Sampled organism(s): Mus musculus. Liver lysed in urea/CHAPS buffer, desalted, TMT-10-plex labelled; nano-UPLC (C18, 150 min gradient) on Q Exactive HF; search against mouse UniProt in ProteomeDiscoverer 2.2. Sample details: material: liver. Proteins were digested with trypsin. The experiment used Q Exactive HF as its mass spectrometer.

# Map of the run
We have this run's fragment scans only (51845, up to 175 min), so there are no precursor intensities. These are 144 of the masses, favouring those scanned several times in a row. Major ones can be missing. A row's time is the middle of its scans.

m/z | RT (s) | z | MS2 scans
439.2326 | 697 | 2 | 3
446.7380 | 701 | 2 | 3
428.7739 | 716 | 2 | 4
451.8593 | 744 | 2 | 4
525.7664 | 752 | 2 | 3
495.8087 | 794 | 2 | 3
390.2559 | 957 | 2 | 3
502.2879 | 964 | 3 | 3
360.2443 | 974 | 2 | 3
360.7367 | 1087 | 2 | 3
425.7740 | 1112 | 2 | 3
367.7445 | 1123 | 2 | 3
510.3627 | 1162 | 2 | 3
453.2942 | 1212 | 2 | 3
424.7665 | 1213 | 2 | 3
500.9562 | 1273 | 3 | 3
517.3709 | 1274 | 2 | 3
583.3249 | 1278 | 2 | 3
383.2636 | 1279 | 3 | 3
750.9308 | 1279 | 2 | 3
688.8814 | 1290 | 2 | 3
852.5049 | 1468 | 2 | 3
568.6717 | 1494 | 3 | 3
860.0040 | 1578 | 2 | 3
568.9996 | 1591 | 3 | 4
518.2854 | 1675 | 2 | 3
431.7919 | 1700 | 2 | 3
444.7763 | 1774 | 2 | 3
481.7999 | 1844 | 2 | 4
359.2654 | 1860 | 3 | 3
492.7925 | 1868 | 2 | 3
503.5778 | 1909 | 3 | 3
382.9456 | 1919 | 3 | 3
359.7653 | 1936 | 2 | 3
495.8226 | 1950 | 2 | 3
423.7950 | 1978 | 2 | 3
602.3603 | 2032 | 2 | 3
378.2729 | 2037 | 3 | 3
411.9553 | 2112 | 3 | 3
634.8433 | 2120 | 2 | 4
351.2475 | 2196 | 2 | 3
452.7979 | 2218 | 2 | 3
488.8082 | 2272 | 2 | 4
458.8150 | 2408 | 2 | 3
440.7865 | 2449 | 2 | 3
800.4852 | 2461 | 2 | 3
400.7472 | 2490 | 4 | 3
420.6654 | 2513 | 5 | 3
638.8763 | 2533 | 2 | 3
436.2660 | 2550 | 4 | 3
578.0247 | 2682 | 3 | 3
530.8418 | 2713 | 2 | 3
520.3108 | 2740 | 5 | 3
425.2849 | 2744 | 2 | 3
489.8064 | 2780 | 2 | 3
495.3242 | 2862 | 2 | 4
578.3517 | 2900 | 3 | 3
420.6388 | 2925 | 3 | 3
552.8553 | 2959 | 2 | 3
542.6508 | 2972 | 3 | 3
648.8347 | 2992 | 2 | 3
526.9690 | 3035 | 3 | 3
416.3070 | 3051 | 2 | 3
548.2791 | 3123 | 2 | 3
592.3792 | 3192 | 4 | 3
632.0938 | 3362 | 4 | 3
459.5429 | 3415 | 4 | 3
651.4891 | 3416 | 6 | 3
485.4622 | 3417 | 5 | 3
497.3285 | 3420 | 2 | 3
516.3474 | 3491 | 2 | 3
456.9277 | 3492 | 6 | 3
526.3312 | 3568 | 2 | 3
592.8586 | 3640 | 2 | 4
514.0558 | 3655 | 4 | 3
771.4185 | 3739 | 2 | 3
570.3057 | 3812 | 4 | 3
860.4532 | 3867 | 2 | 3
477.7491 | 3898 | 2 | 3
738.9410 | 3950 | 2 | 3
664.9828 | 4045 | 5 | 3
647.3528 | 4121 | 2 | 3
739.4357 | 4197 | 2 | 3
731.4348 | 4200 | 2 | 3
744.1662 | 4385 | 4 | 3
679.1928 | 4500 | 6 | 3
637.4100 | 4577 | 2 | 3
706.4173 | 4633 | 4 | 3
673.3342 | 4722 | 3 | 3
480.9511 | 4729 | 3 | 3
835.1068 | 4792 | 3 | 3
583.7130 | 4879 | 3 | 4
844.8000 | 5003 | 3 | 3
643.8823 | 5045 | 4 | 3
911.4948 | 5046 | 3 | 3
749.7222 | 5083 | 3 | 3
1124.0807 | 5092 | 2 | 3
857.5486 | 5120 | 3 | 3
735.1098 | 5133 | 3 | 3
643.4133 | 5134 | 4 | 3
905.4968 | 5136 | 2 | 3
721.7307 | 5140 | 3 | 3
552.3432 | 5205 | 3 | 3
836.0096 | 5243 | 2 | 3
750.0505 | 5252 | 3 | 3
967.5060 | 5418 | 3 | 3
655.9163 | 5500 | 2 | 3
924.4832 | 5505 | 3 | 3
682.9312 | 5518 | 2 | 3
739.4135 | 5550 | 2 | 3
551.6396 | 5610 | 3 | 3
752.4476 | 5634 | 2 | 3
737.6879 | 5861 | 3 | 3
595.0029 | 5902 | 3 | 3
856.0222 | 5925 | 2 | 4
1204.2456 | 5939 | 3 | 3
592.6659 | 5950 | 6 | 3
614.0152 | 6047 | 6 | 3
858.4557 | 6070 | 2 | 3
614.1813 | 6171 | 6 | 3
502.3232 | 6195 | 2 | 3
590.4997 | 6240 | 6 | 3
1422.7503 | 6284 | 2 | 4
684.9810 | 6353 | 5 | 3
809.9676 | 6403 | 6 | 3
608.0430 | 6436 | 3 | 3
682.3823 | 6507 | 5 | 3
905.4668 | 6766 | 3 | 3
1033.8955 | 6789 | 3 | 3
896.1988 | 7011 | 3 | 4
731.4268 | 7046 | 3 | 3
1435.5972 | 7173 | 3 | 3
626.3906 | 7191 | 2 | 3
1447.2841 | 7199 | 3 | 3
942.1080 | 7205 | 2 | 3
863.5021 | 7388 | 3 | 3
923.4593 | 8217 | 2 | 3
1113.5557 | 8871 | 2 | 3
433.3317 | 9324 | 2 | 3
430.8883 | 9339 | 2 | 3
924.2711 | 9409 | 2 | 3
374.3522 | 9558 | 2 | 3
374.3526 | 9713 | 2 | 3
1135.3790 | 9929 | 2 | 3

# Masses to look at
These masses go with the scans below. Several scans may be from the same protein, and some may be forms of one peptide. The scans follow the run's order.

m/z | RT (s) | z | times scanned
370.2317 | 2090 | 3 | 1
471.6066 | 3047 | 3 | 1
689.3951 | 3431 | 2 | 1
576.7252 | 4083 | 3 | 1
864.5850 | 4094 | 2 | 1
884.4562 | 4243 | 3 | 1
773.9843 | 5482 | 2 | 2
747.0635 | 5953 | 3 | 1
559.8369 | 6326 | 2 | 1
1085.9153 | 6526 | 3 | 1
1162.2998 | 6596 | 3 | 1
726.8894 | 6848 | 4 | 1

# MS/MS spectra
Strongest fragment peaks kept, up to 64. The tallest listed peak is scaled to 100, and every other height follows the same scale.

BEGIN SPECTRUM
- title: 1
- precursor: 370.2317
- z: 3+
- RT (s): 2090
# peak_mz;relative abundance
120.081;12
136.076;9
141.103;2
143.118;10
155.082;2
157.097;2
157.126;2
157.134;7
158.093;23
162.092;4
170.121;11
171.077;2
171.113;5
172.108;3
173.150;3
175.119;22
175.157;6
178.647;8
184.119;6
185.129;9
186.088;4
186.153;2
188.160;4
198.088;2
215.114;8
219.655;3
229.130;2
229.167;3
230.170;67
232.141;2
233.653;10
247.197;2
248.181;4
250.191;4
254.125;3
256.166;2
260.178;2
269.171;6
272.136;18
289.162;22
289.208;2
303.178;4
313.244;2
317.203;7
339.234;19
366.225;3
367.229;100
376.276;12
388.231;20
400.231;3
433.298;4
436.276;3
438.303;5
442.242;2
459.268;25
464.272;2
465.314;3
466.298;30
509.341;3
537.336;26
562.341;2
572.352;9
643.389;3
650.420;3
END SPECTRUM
Peak assignments:
- y1, 175.119
- y2, 232.141
- y3, 289.162
- y4, 388.231
- y5, 459.268
- y6, 572.352
- y7, 643.389
- b1, 367.229
- b1++, 184.119
- b2, 466.298
- b2++, 233.653
- b3, 537.336
- b3++, 269.171
- b4, 650.420
- y1-NH3, 158.093
- y2-NH3, 215.114
- y3-NH3, 272.136
- y5-NH3, 442.242
- a1, 339.234
- a2, 438.303
- a3, 509.341
- int VA-CO, 143.118
- int VG, 157.097
- int AL-CO, 157.134
- int VA, 171.113
- int AL, 185.129
- int ALA, 256.166
- intact tag, 230.170
Peptide: (tmt)-HVALAVGGR
Probability: 0.99
From: NudC domain-containing protein 2 (Nudcd2, Q9CQ48)

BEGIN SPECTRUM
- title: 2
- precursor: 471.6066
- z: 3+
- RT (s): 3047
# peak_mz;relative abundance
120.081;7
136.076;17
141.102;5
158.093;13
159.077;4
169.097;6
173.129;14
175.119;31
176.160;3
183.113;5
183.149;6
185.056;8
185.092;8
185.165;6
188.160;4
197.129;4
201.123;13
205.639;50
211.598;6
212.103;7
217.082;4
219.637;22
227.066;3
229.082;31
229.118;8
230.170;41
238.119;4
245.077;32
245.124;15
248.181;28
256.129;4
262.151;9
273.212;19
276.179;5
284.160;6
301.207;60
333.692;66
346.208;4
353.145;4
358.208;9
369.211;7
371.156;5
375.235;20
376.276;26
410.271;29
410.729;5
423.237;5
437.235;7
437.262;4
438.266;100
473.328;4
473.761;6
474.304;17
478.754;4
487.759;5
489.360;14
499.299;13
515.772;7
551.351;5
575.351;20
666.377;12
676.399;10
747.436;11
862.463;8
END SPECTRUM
Peak assignments:
- y1, 175.119
- y2, 262.151
- y3, 375.235
- y4, 474.304
- y5, 575.351
- y6, 676.399
- y7, 747.436
- y8, 862.463
- b1, 301.207
- b2, 438.266
- b2++, 219.637
- b3, 551.351
- b3++, 276.179
- b4, 666.377
- b4++, 333.692
- b5++, 369.211
- y1-NH3, 158.093
- y2-NH3, 245.124
- y3-NH3, 358.208
- b6-H2O++, 410.729
- a1, 273.212
- a2, 410.271
- int TV-CO, 173.129
- int TV-H2O, 183.113
- int TV, 201.123
- int LD, 229.118
- intact tag, 230.170
Peptide: (tmt)-AHLDATTVLSR
Probability: 0.99
From: ATP synthase F(1) complex catalytic subunit beta, mitochondrial (Atp5f1b, P56480)

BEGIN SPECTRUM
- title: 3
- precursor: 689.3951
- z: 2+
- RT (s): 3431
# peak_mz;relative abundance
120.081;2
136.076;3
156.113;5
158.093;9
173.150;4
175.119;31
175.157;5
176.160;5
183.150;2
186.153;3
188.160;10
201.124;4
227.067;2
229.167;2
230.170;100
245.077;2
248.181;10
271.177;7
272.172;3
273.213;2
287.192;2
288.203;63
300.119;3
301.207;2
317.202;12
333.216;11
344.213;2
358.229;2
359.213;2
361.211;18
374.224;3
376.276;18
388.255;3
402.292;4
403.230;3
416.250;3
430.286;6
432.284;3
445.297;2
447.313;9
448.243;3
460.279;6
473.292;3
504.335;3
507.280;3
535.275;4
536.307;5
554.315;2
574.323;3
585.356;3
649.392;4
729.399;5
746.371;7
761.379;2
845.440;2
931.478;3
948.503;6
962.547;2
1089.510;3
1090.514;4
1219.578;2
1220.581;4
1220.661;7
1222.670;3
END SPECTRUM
Peak assignments:
- y1, 376.276
- y2, 447.313
- b1, 361.211
- b2, 448.243
- b3, 535.275
- b7, 931.478
- y2-NH3, 430.286
- a1, 333.216
- a3, 507.280
- intact tag, 230.170
Peptide: (tmt)-MSSPLADAK(tmt)
Probability: 0.99
From: Nuclear pore complex protein Nup153 (Nup153, E9Q3G8)

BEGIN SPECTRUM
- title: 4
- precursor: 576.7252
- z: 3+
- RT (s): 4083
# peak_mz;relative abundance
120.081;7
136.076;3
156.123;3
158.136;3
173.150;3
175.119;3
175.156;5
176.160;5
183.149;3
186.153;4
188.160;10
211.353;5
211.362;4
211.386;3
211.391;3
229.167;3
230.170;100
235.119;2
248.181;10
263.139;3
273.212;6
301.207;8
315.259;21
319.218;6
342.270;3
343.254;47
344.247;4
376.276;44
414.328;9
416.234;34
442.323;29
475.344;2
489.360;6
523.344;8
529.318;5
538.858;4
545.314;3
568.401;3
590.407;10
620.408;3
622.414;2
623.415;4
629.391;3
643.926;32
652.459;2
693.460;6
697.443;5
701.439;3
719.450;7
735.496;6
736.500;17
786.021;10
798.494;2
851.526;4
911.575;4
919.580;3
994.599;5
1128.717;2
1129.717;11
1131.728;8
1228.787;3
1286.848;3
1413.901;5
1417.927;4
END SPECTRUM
Peak assignments:
- y1, 376.276
- y2, 489.360
- y3, 590.407
- y4, 719.450
- y5++, 538.858
- y7, 1286.848
- y7++, 643.926
- y8++, 693.460
- b1, 343.254
- b2, 442.323
- b4, 652.459
- b7++, 620.408
- y4-H2O, 701.439
- a1, 315.259
- a2, 414.328
- int PLK(tmt), 568.401
- int PLK(tmt)E, 697.443
- int PLK(tmt)ET, 798.494
- int PLK(tmt)ETI, 911.575
- intact tag, 230.170
Peptide: (tmt)-LVPLK(tmt)ETIK(tmt)
Probability: 0.99
From: ATP synthase F(1) complex catalytic subunit beta, mitochondrial (Atp5f1b, P56480)

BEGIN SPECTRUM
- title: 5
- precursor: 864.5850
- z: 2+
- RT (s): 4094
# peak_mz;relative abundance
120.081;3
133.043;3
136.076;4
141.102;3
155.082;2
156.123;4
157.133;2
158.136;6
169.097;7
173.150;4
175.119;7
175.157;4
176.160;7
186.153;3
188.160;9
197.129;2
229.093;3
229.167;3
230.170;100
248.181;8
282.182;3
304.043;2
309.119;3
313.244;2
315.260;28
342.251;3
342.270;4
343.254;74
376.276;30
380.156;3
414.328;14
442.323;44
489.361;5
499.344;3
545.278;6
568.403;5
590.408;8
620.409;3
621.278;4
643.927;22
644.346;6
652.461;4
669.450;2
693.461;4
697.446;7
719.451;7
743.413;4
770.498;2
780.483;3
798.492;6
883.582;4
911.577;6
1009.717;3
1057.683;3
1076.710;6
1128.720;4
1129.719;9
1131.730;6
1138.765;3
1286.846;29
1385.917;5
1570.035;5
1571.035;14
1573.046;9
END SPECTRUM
Same neutral mass as scan 4, at another charge and at about the same time. Recurring here: that scan's b7++, y1, y2, y3, y4, y7, y7++ and y8++.
Peak assignments:
- y1, 376.276
- y2, 489.361
- y3, 590.408
- y4, 719.451
- y5, 1076.710
- y7, 1286.846
- y7++, 643.927
- y8, 1385.917
- y8++, 693.461
- b1, 343.254
- b2, 442.323
- b4, 652.461
- b5, 1009.717
- b6, 1138.765
- b7++, 620.409
- a1, 315.260
- a2, 414.328
- int VP, 197.129
- int PLK(tmt), 568.403
- int PLK(tmt)E, 697.446
- int PLK(tmt)ET, 798.492
- int PLK(tmt)ETI, 911.577
- intact tag, 230.170
Peptide: (tmt)-LVPLK(tmt)ETIK(tmt)
Probability: 0.99
From: ATP synthase F(1) complex catalytic subunit beta, mitochondrial (Atp5f1b, P56480)

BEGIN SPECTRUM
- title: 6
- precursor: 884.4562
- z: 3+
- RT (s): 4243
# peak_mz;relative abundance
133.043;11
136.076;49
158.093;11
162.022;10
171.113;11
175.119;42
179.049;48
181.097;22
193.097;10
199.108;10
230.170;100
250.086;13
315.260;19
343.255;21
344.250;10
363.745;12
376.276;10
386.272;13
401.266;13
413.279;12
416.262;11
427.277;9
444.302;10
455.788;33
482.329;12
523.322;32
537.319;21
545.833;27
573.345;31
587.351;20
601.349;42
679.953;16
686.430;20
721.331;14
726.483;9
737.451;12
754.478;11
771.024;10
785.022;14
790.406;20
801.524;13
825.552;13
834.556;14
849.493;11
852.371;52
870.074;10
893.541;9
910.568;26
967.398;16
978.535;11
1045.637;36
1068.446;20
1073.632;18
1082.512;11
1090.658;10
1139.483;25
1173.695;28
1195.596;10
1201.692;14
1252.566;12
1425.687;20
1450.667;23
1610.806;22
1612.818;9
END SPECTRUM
Peak assignments:
- y1, 175.119
- y6, 721.331
- y7, 852.371
- y8, 967.398
- y9, 1068.446
- y10, 1139.483
- y11, 1252.566
- y13, 1450.667
- b1, 386.272
- b5, 754.478
- b6++, 427.277
- b7, 910.568
- b7++, 455.788
- b8, 1073.632
- b8++, 537.319
- b9, 1201.692
- b9++, 601.349
- y1-NH3, 158.093
- b2-NH3, 482.329
- b5-NH3, 737.451
- b7-NH3, 893.541
- a5, 726.483
- a8, 1045.637
- a9, 1173.695
- imm. Y, 136.076
- intact tag, 230.170
Peptide: (tmt)-RIPSAVGYQPTLATDMGTMQER
Probability: 0.99
From: ATP synthase F(1) complex catalytic subunit beta, mitochondrial (Atp5f1b, P56480)

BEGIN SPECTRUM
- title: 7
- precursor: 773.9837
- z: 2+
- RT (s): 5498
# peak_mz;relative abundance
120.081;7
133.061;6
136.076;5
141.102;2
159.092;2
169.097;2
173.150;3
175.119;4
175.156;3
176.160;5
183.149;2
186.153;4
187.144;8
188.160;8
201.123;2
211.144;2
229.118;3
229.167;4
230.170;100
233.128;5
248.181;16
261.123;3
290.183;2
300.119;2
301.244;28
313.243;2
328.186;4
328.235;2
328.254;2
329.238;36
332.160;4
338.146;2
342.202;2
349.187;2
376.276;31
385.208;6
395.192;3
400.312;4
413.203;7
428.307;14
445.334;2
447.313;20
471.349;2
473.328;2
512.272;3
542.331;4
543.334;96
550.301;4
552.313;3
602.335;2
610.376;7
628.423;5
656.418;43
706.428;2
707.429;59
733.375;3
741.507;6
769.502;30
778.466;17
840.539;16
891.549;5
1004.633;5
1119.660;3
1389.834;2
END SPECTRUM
Peak assignments:
- y1, 376.276
- y2, 447.313
- y3, 610.376
- y4, 707.429
- y5, 778.466
- y6, 891.549
- y7, 1004.633
- y8, 1119.660
- b1, 329.238
- b2, 428.307
- b3, 543.334
- b4, 656.418
- b5, 769.502
- b6, 840.539
- a1, 301.244
- a2, 400.312
- a4, 628.423
- a5, 741.507
- int AP-CO, 141.102
- int AP, 169.097
- int DL-CO, 201.123
- int DL, 229.118
- int PY-CO, 233.128
- int PY, 261.123
- int VDL, 328.186
- int APY, 332.160
- int DLL, 342.202
- imm. Y, 136.076
- intact tag, 230.170
Peptide: (tmt)-VVDLLAPYAK(tmt)
Probability: 0.99
From: ATP synthase F(1) complex catalytic subunit beta, mitochondrial (Atp5f1b, P56480)

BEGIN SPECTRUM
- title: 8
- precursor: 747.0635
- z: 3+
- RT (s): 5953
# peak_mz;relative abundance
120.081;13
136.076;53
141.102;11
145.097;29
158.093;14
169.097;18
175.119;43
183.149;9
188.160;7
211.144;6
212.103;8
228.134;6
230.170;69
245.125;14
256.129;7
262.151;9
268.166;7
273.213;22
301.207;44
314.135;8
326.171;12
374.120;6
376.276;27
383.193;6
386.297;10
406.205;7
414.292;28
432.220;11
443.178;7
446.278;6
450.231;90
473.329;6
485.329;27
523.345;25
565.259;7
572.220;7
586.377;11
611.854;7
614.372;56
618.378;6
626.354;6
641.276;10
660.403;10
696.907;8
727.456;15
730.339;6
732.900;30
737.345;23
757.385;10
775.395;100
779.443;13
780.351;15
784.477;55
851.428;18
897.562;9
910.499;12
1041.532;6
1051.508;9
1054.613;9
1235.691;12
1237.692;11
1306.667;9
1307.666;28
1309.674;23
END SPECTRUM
Peak assignments:
- y1, 175.119
- y2, 262.151
- y4, 450.231
- y5, 565.259
- y7, 775.395
- b1, 301.207
- b2, 414.292
- b3, 485.329
- b4, 614.372
- b5, 727.456
- b6, 784.477
- b7, 897.562
- y1-NH3, 158.093
- y2-NH3, 245.125
- y4-H2O, 432.220
- y7-H2O, 757.385
- a1, 273.213
- a2, 386.297
- a4, 586.377
- int PA-CO, 141.102
- int PA, 169.097
- int PL-CO, 183.149
- int PL, 211.144
- int PAV, 268.166
- int PLD, 326.171
- imm. Y, 136.076
- intact tag, 230.170
Peptide: (tmt)-AIAELGIYPAVDPLDSTSR plus a sodium ion in place of a proton (+21.982 Da), site not determined
Probability: 0.90
From: ATP synthase F(1) complex catalytic subunit beta, mitochondrial (Atp5f1b, P56480)

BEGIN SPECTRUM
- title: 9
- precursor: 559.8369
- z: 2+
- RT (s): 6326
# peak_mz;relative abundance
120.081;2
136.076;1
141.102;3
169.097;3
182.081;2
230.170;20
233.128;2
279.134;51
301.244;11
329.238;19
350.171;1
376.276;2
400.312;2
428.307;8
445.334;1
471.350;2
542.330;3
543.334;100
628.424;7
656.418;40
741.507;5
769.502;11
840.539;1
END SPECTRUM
Relative to scan 7, this peptide measures about 428.29 Da lighter. Shared peaks include that scan's b1, b2, b3, b4, b5 and b6. Moved by the same mass: scan 7's y3 to 182.081 (y1 here), y4 to 279.134 (y2 here), y5 to 350.171 (y3 here).
Peak assignments:
- y1, 182.081
- y2, 279.134
- y3, 350.171
- b1, 329.238
- b2, 428.307
- b3, 543.334
- b4, 656.418
- b5, 769.502
- b6, 840.539
- a1, 301.244
- a2, 400.312
- a4, 628.424
- a5, 741.507
- int AP-CO, 141.102
- int AP, 169.097
- imm. Y, 136.076
- intact tag, 230.170
Peptide: (tmt)-VVDLLAPY
Probability: 0.99
From: ATP synthase F(1) complex catalytic subunit beta, mitochondrial (Atp5f1b, P56480)

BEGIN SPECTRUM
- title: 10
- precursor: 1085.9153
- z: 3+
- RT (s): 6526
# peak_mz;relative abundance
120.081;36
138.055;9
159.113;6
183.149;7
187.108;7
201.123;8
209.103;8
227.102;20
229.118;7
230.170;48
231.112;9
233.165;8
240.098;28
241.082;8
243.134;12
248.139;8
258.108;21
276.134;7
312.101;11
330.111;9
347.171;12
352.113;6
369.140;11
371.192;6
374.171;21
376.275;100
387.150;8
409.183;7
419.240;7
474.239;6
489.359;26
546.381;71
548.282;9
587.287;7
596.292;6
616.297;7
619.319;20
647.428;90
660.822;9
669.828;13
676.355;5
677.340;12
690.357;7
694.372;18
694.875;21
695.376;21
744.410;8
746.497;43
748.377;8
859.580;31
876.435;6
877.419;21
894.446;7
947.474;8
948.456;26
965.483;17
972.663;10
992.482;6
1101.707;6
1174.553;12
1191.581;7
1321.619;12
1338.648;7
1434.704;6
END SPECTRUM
Peak assignments:
- y1, 376.275
- y2, 489.359
- y3, 546.381
- y4, 647.428
- y5, 746.497
- y6, 859.580
- y7, 972.663
- y8, 1101.707
- b2, 276.134
- b3, 347.171
- b6, 694.372
- b8, 894.446
- b9, 965.483
- b11, 1191.581
- b11++, 596.292
- b12, 1338.648
- b12++, 669.828
- b6-H2O, 676.355
- b6-NH3, 677.340
- b7-NH3, 748.377
- b8-H2O, 876.435
- b8-NH3, 877.419
- b9-H2O, 947.474
- b9-NH3, 948.456
- b9-H2O++, 474.239
- b11-NH3, 1174.553
- b11-H2O++, 587.287
- b12-NH3, 1321.619
- b12-H2O++, 660.822
- b13-NH3, 1434.704
- a2, 248.139
- int SV-CO, 159.113
- int SV, 187.108
- int VT, 201.123
- int HA, 209.103
- int PE, 227.102
- int VE, 229.118
- int EQ-H2O, 240.098
- int IE, 243.134
- int EQ, 258.108
- int EQE-H2O, 369.140
- int QEI, 371.192
- int PEF, 374.171
- int EQE, 387.150
- int HAEA, 409.183
- int APIH, 419.240
- int PIHAE, 548.282
- int PEFIE, 616.297
- int PIHAEA, 619.319
- imm. F, 120.081
- intact tag, 230.170
Peptide: QFAPIHAEAPEFIEMSVEQEILVTGIK(tmt)
Probability: 0.99
From: ATP synthase F(1) complex catalytic subunit beta, mitochondrial (Atp5f1b, P56480)

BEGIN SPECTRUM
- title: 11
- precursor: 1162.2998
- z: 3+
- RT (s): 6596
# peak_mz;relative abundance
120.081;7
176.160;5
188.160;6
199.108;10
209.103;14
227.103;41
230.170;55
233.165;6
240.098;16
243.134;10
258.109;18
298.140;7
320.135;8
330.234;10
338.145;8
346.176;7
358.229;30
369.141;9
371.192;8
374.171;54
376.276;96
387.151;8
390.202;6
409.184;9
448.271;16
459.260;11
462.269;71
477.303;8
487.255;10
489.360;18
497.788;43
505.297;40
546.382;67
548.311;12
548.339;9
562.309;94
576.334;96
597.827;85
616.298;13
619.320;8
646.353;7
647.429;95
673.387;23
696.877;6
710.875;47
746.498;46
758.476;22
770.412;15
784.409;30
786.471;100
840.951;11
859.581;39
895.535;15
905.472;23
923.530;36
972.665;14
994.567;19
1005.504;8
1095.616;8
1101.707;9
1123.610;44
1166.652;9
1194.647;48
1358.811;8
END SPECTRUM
Compared with scan 10, this peptide measures about 229.15 Da heavier. The peaks in common include that scan's y1, y2, y3, y4, y5, y6, y7 and y8. Shifted by that mass: that scan's b2 to 505.297, b3 to 576.334, b6 to 923.530, b8 to 1123.610, b9 to 1194.647.
Peak assignments:
- y1, 376.276
- y2, 489.360
- y3, 546.382
- y4, 647.429
- y5, 746.498
- y6, 859.581
- y7, 972.665
- y8, 1101.707
- y10, 1358.811
- b1, 358.229
- b2, 505.297
- b3, 576.334
- b4, 673.387
- b5, 786.471
- b6, 923.530
- b6++, 462.269
- b7, 994.567
- b7++, 497.788
- b8, 1123.610
- b8++, 562.309
- b9, 1194.647
- b9++, 597.827
- b10++, 646.353
- b11++, 710.875
- b12++, 784.409
- b13++, 840.951
- b14++, 905.472
- b16-H2O++, 1005.504
- a1, 330.234
- a2, 477.303
- a3, 548.339
- a5, 758.476
- a6, 895.535
- a8, 1095.616
- a9, 1166.652
- int PE-CO, 199.108
- int HA, 209.103
- int PE, 227.103
- int EQ-H2O, 240.098
- int IE, 243.134
- int EQ, 258.109
- int EAP, 298.140
- int HAE-H2O, 320.135
- int HAE, 338.145
- int EQE-H2O, 369.141
- int QEI, 371.192
- int PEF, 374.171
- int EQE, 387.151
- int EFI, 390.202
- int HAEA, 409.184
- int PEFI, 487.255
- int PEFIE, 616.298
- int PIHAEA, 619.320
- imm. F, 120.081
- intact tag, 230.170
Peptide: (tmt)-QFAPIHAEAPEFIEMSVEQEILVTGIK(tmt)
Probability: 0.99
From: ATP synthase F(1) complex catalytic subunit beta, mitochondrial (Atp5f1b, P56480)

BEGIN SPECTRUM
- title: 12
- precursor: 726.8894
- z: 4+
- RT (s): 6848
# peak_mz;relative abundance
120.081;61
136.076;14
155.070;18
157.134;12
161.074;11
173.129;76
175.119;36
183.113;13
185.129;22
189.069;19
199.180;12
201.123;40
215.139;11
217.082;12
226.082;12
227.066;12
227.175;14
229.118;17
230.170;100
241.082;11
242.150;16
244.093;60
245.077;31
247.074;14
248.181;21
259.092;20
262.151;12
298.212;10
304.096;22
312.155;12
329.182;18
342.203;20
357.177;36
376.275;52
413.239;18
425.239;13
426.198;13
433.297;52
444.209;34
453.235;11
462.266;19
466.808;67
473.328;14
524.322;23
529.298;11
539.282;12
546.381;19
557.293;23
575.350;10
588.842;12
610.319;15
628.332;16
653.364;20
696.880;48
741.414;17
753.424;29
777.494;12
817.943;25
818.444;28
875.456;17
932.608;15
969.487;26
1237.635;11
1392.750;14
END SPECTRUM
Peak assignments:
- y1, 175.119
- y2, 262.151
- y4, 462.266
- y5, 575.350
- y6, 932.608
- y6++, 466.808
- y7++, 524.322
- y8++, 588.842
- y9++, 653.364
- y10, 1392.750
- y10++, 696.880
- y11++, 753.424
- y12++, 817.943
- y13++, 875.456
- y15++, 969.487
- b2, 201.123
- b3, 329.182
- b4, 444.209
- b5, 557.293
- b7, 741.414
- b2-H2O, 183.113
- b3-NH3, 312.155
- b4-H2O, 426.198
- b5-H2O, 539.282
- a2, 173.129
- a5, 529.298
- int IA-CO, 157.134
- int GM-CO, 161.074
- int IA, 185.129
- int GM, 189.069
- int II-CO, 199.180
- int LT, 215.139
- int SE, 217.082
- int DE-H2O, 227.066
- int II, 227.175
- int DI, 229.118
- int EE-H2O, 241.082
- int LQ, 242.150
- int QD, 244.093
- int DE, 245.077
- int MD, 247.074
- int EE, 259.092
- int IIA, 298.212
- int GMD, 304.096
- int DII, 342.203
- int LQD, 357.177
- int DIIA, 413.239
- intact tag, 230.170
- y12++ isotope, 818.444
Peptide: SLQDIIAILGMDELSEEDK(tmt)LTVSR
Probability: 0.98
From: ATP synthase F(1) complex catalytic subunit beta, mitochondrial (Atp5f1b, P56480)

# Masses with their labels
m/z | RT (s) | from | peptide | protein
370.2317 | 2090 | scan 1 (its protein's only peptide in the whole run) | (tmt)-HVALAVGGR | Nudcd2 (rests on one peptide)
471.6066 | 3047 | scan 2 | (tmt)-AHLDATTVLSR | Atp5f1b
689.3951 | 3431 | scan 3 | (tmt)-MSSPLADAK(tmt) | Nup153
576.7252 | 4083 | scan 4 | (tmt)-LVPLK(tmt)ETIK(tmt) | Atp5f1b
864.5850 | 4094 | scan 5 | (tmt)-LVPLK(tmt)ETIK(tmt) | Atp5f1b
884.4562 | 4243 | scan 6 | (tmt)-RIPSAVGYQPTLATDMGTMQER | Atp5f1b
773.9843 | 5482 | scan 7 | (tmt)-VVDLLAPYAK(tmt) | Atp5f1b
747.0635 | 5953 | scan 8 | (tmt)-AIAELGIYPAVDPLDSTSR plus a sodium ion in place of a proton (+21.982 Da), site not determined | Atp5f1b
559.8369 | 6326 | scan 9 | (tmt)-VVDLLAPY | Atp5f1b
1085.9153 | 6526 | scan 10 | QFAPIHAEAPEFIEMSVEQEILVTGIK(tmt) | Atp5f1b
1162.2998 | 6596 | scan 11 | (tmt)-QFAPIHAEAPEFIEMSVEQEILVTGIK(tmt) | Atp5f1b
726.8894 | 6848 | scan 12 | SLQDIIAILGMDELSEEDK(tmt)LTVSR | Atp5f1b

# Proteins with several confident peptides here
- Scans 2, 4, 5, 6, 7, 8, 9, 10, 11 and 12: 8 peptides of ATP synthase F(1) complex catalytic subunit beta, mitochondrial (Atp5f1b, P56480). These scans cover residues 162-198, 324-345, 377-406, 433-456 and 481-489 of its 529 residues.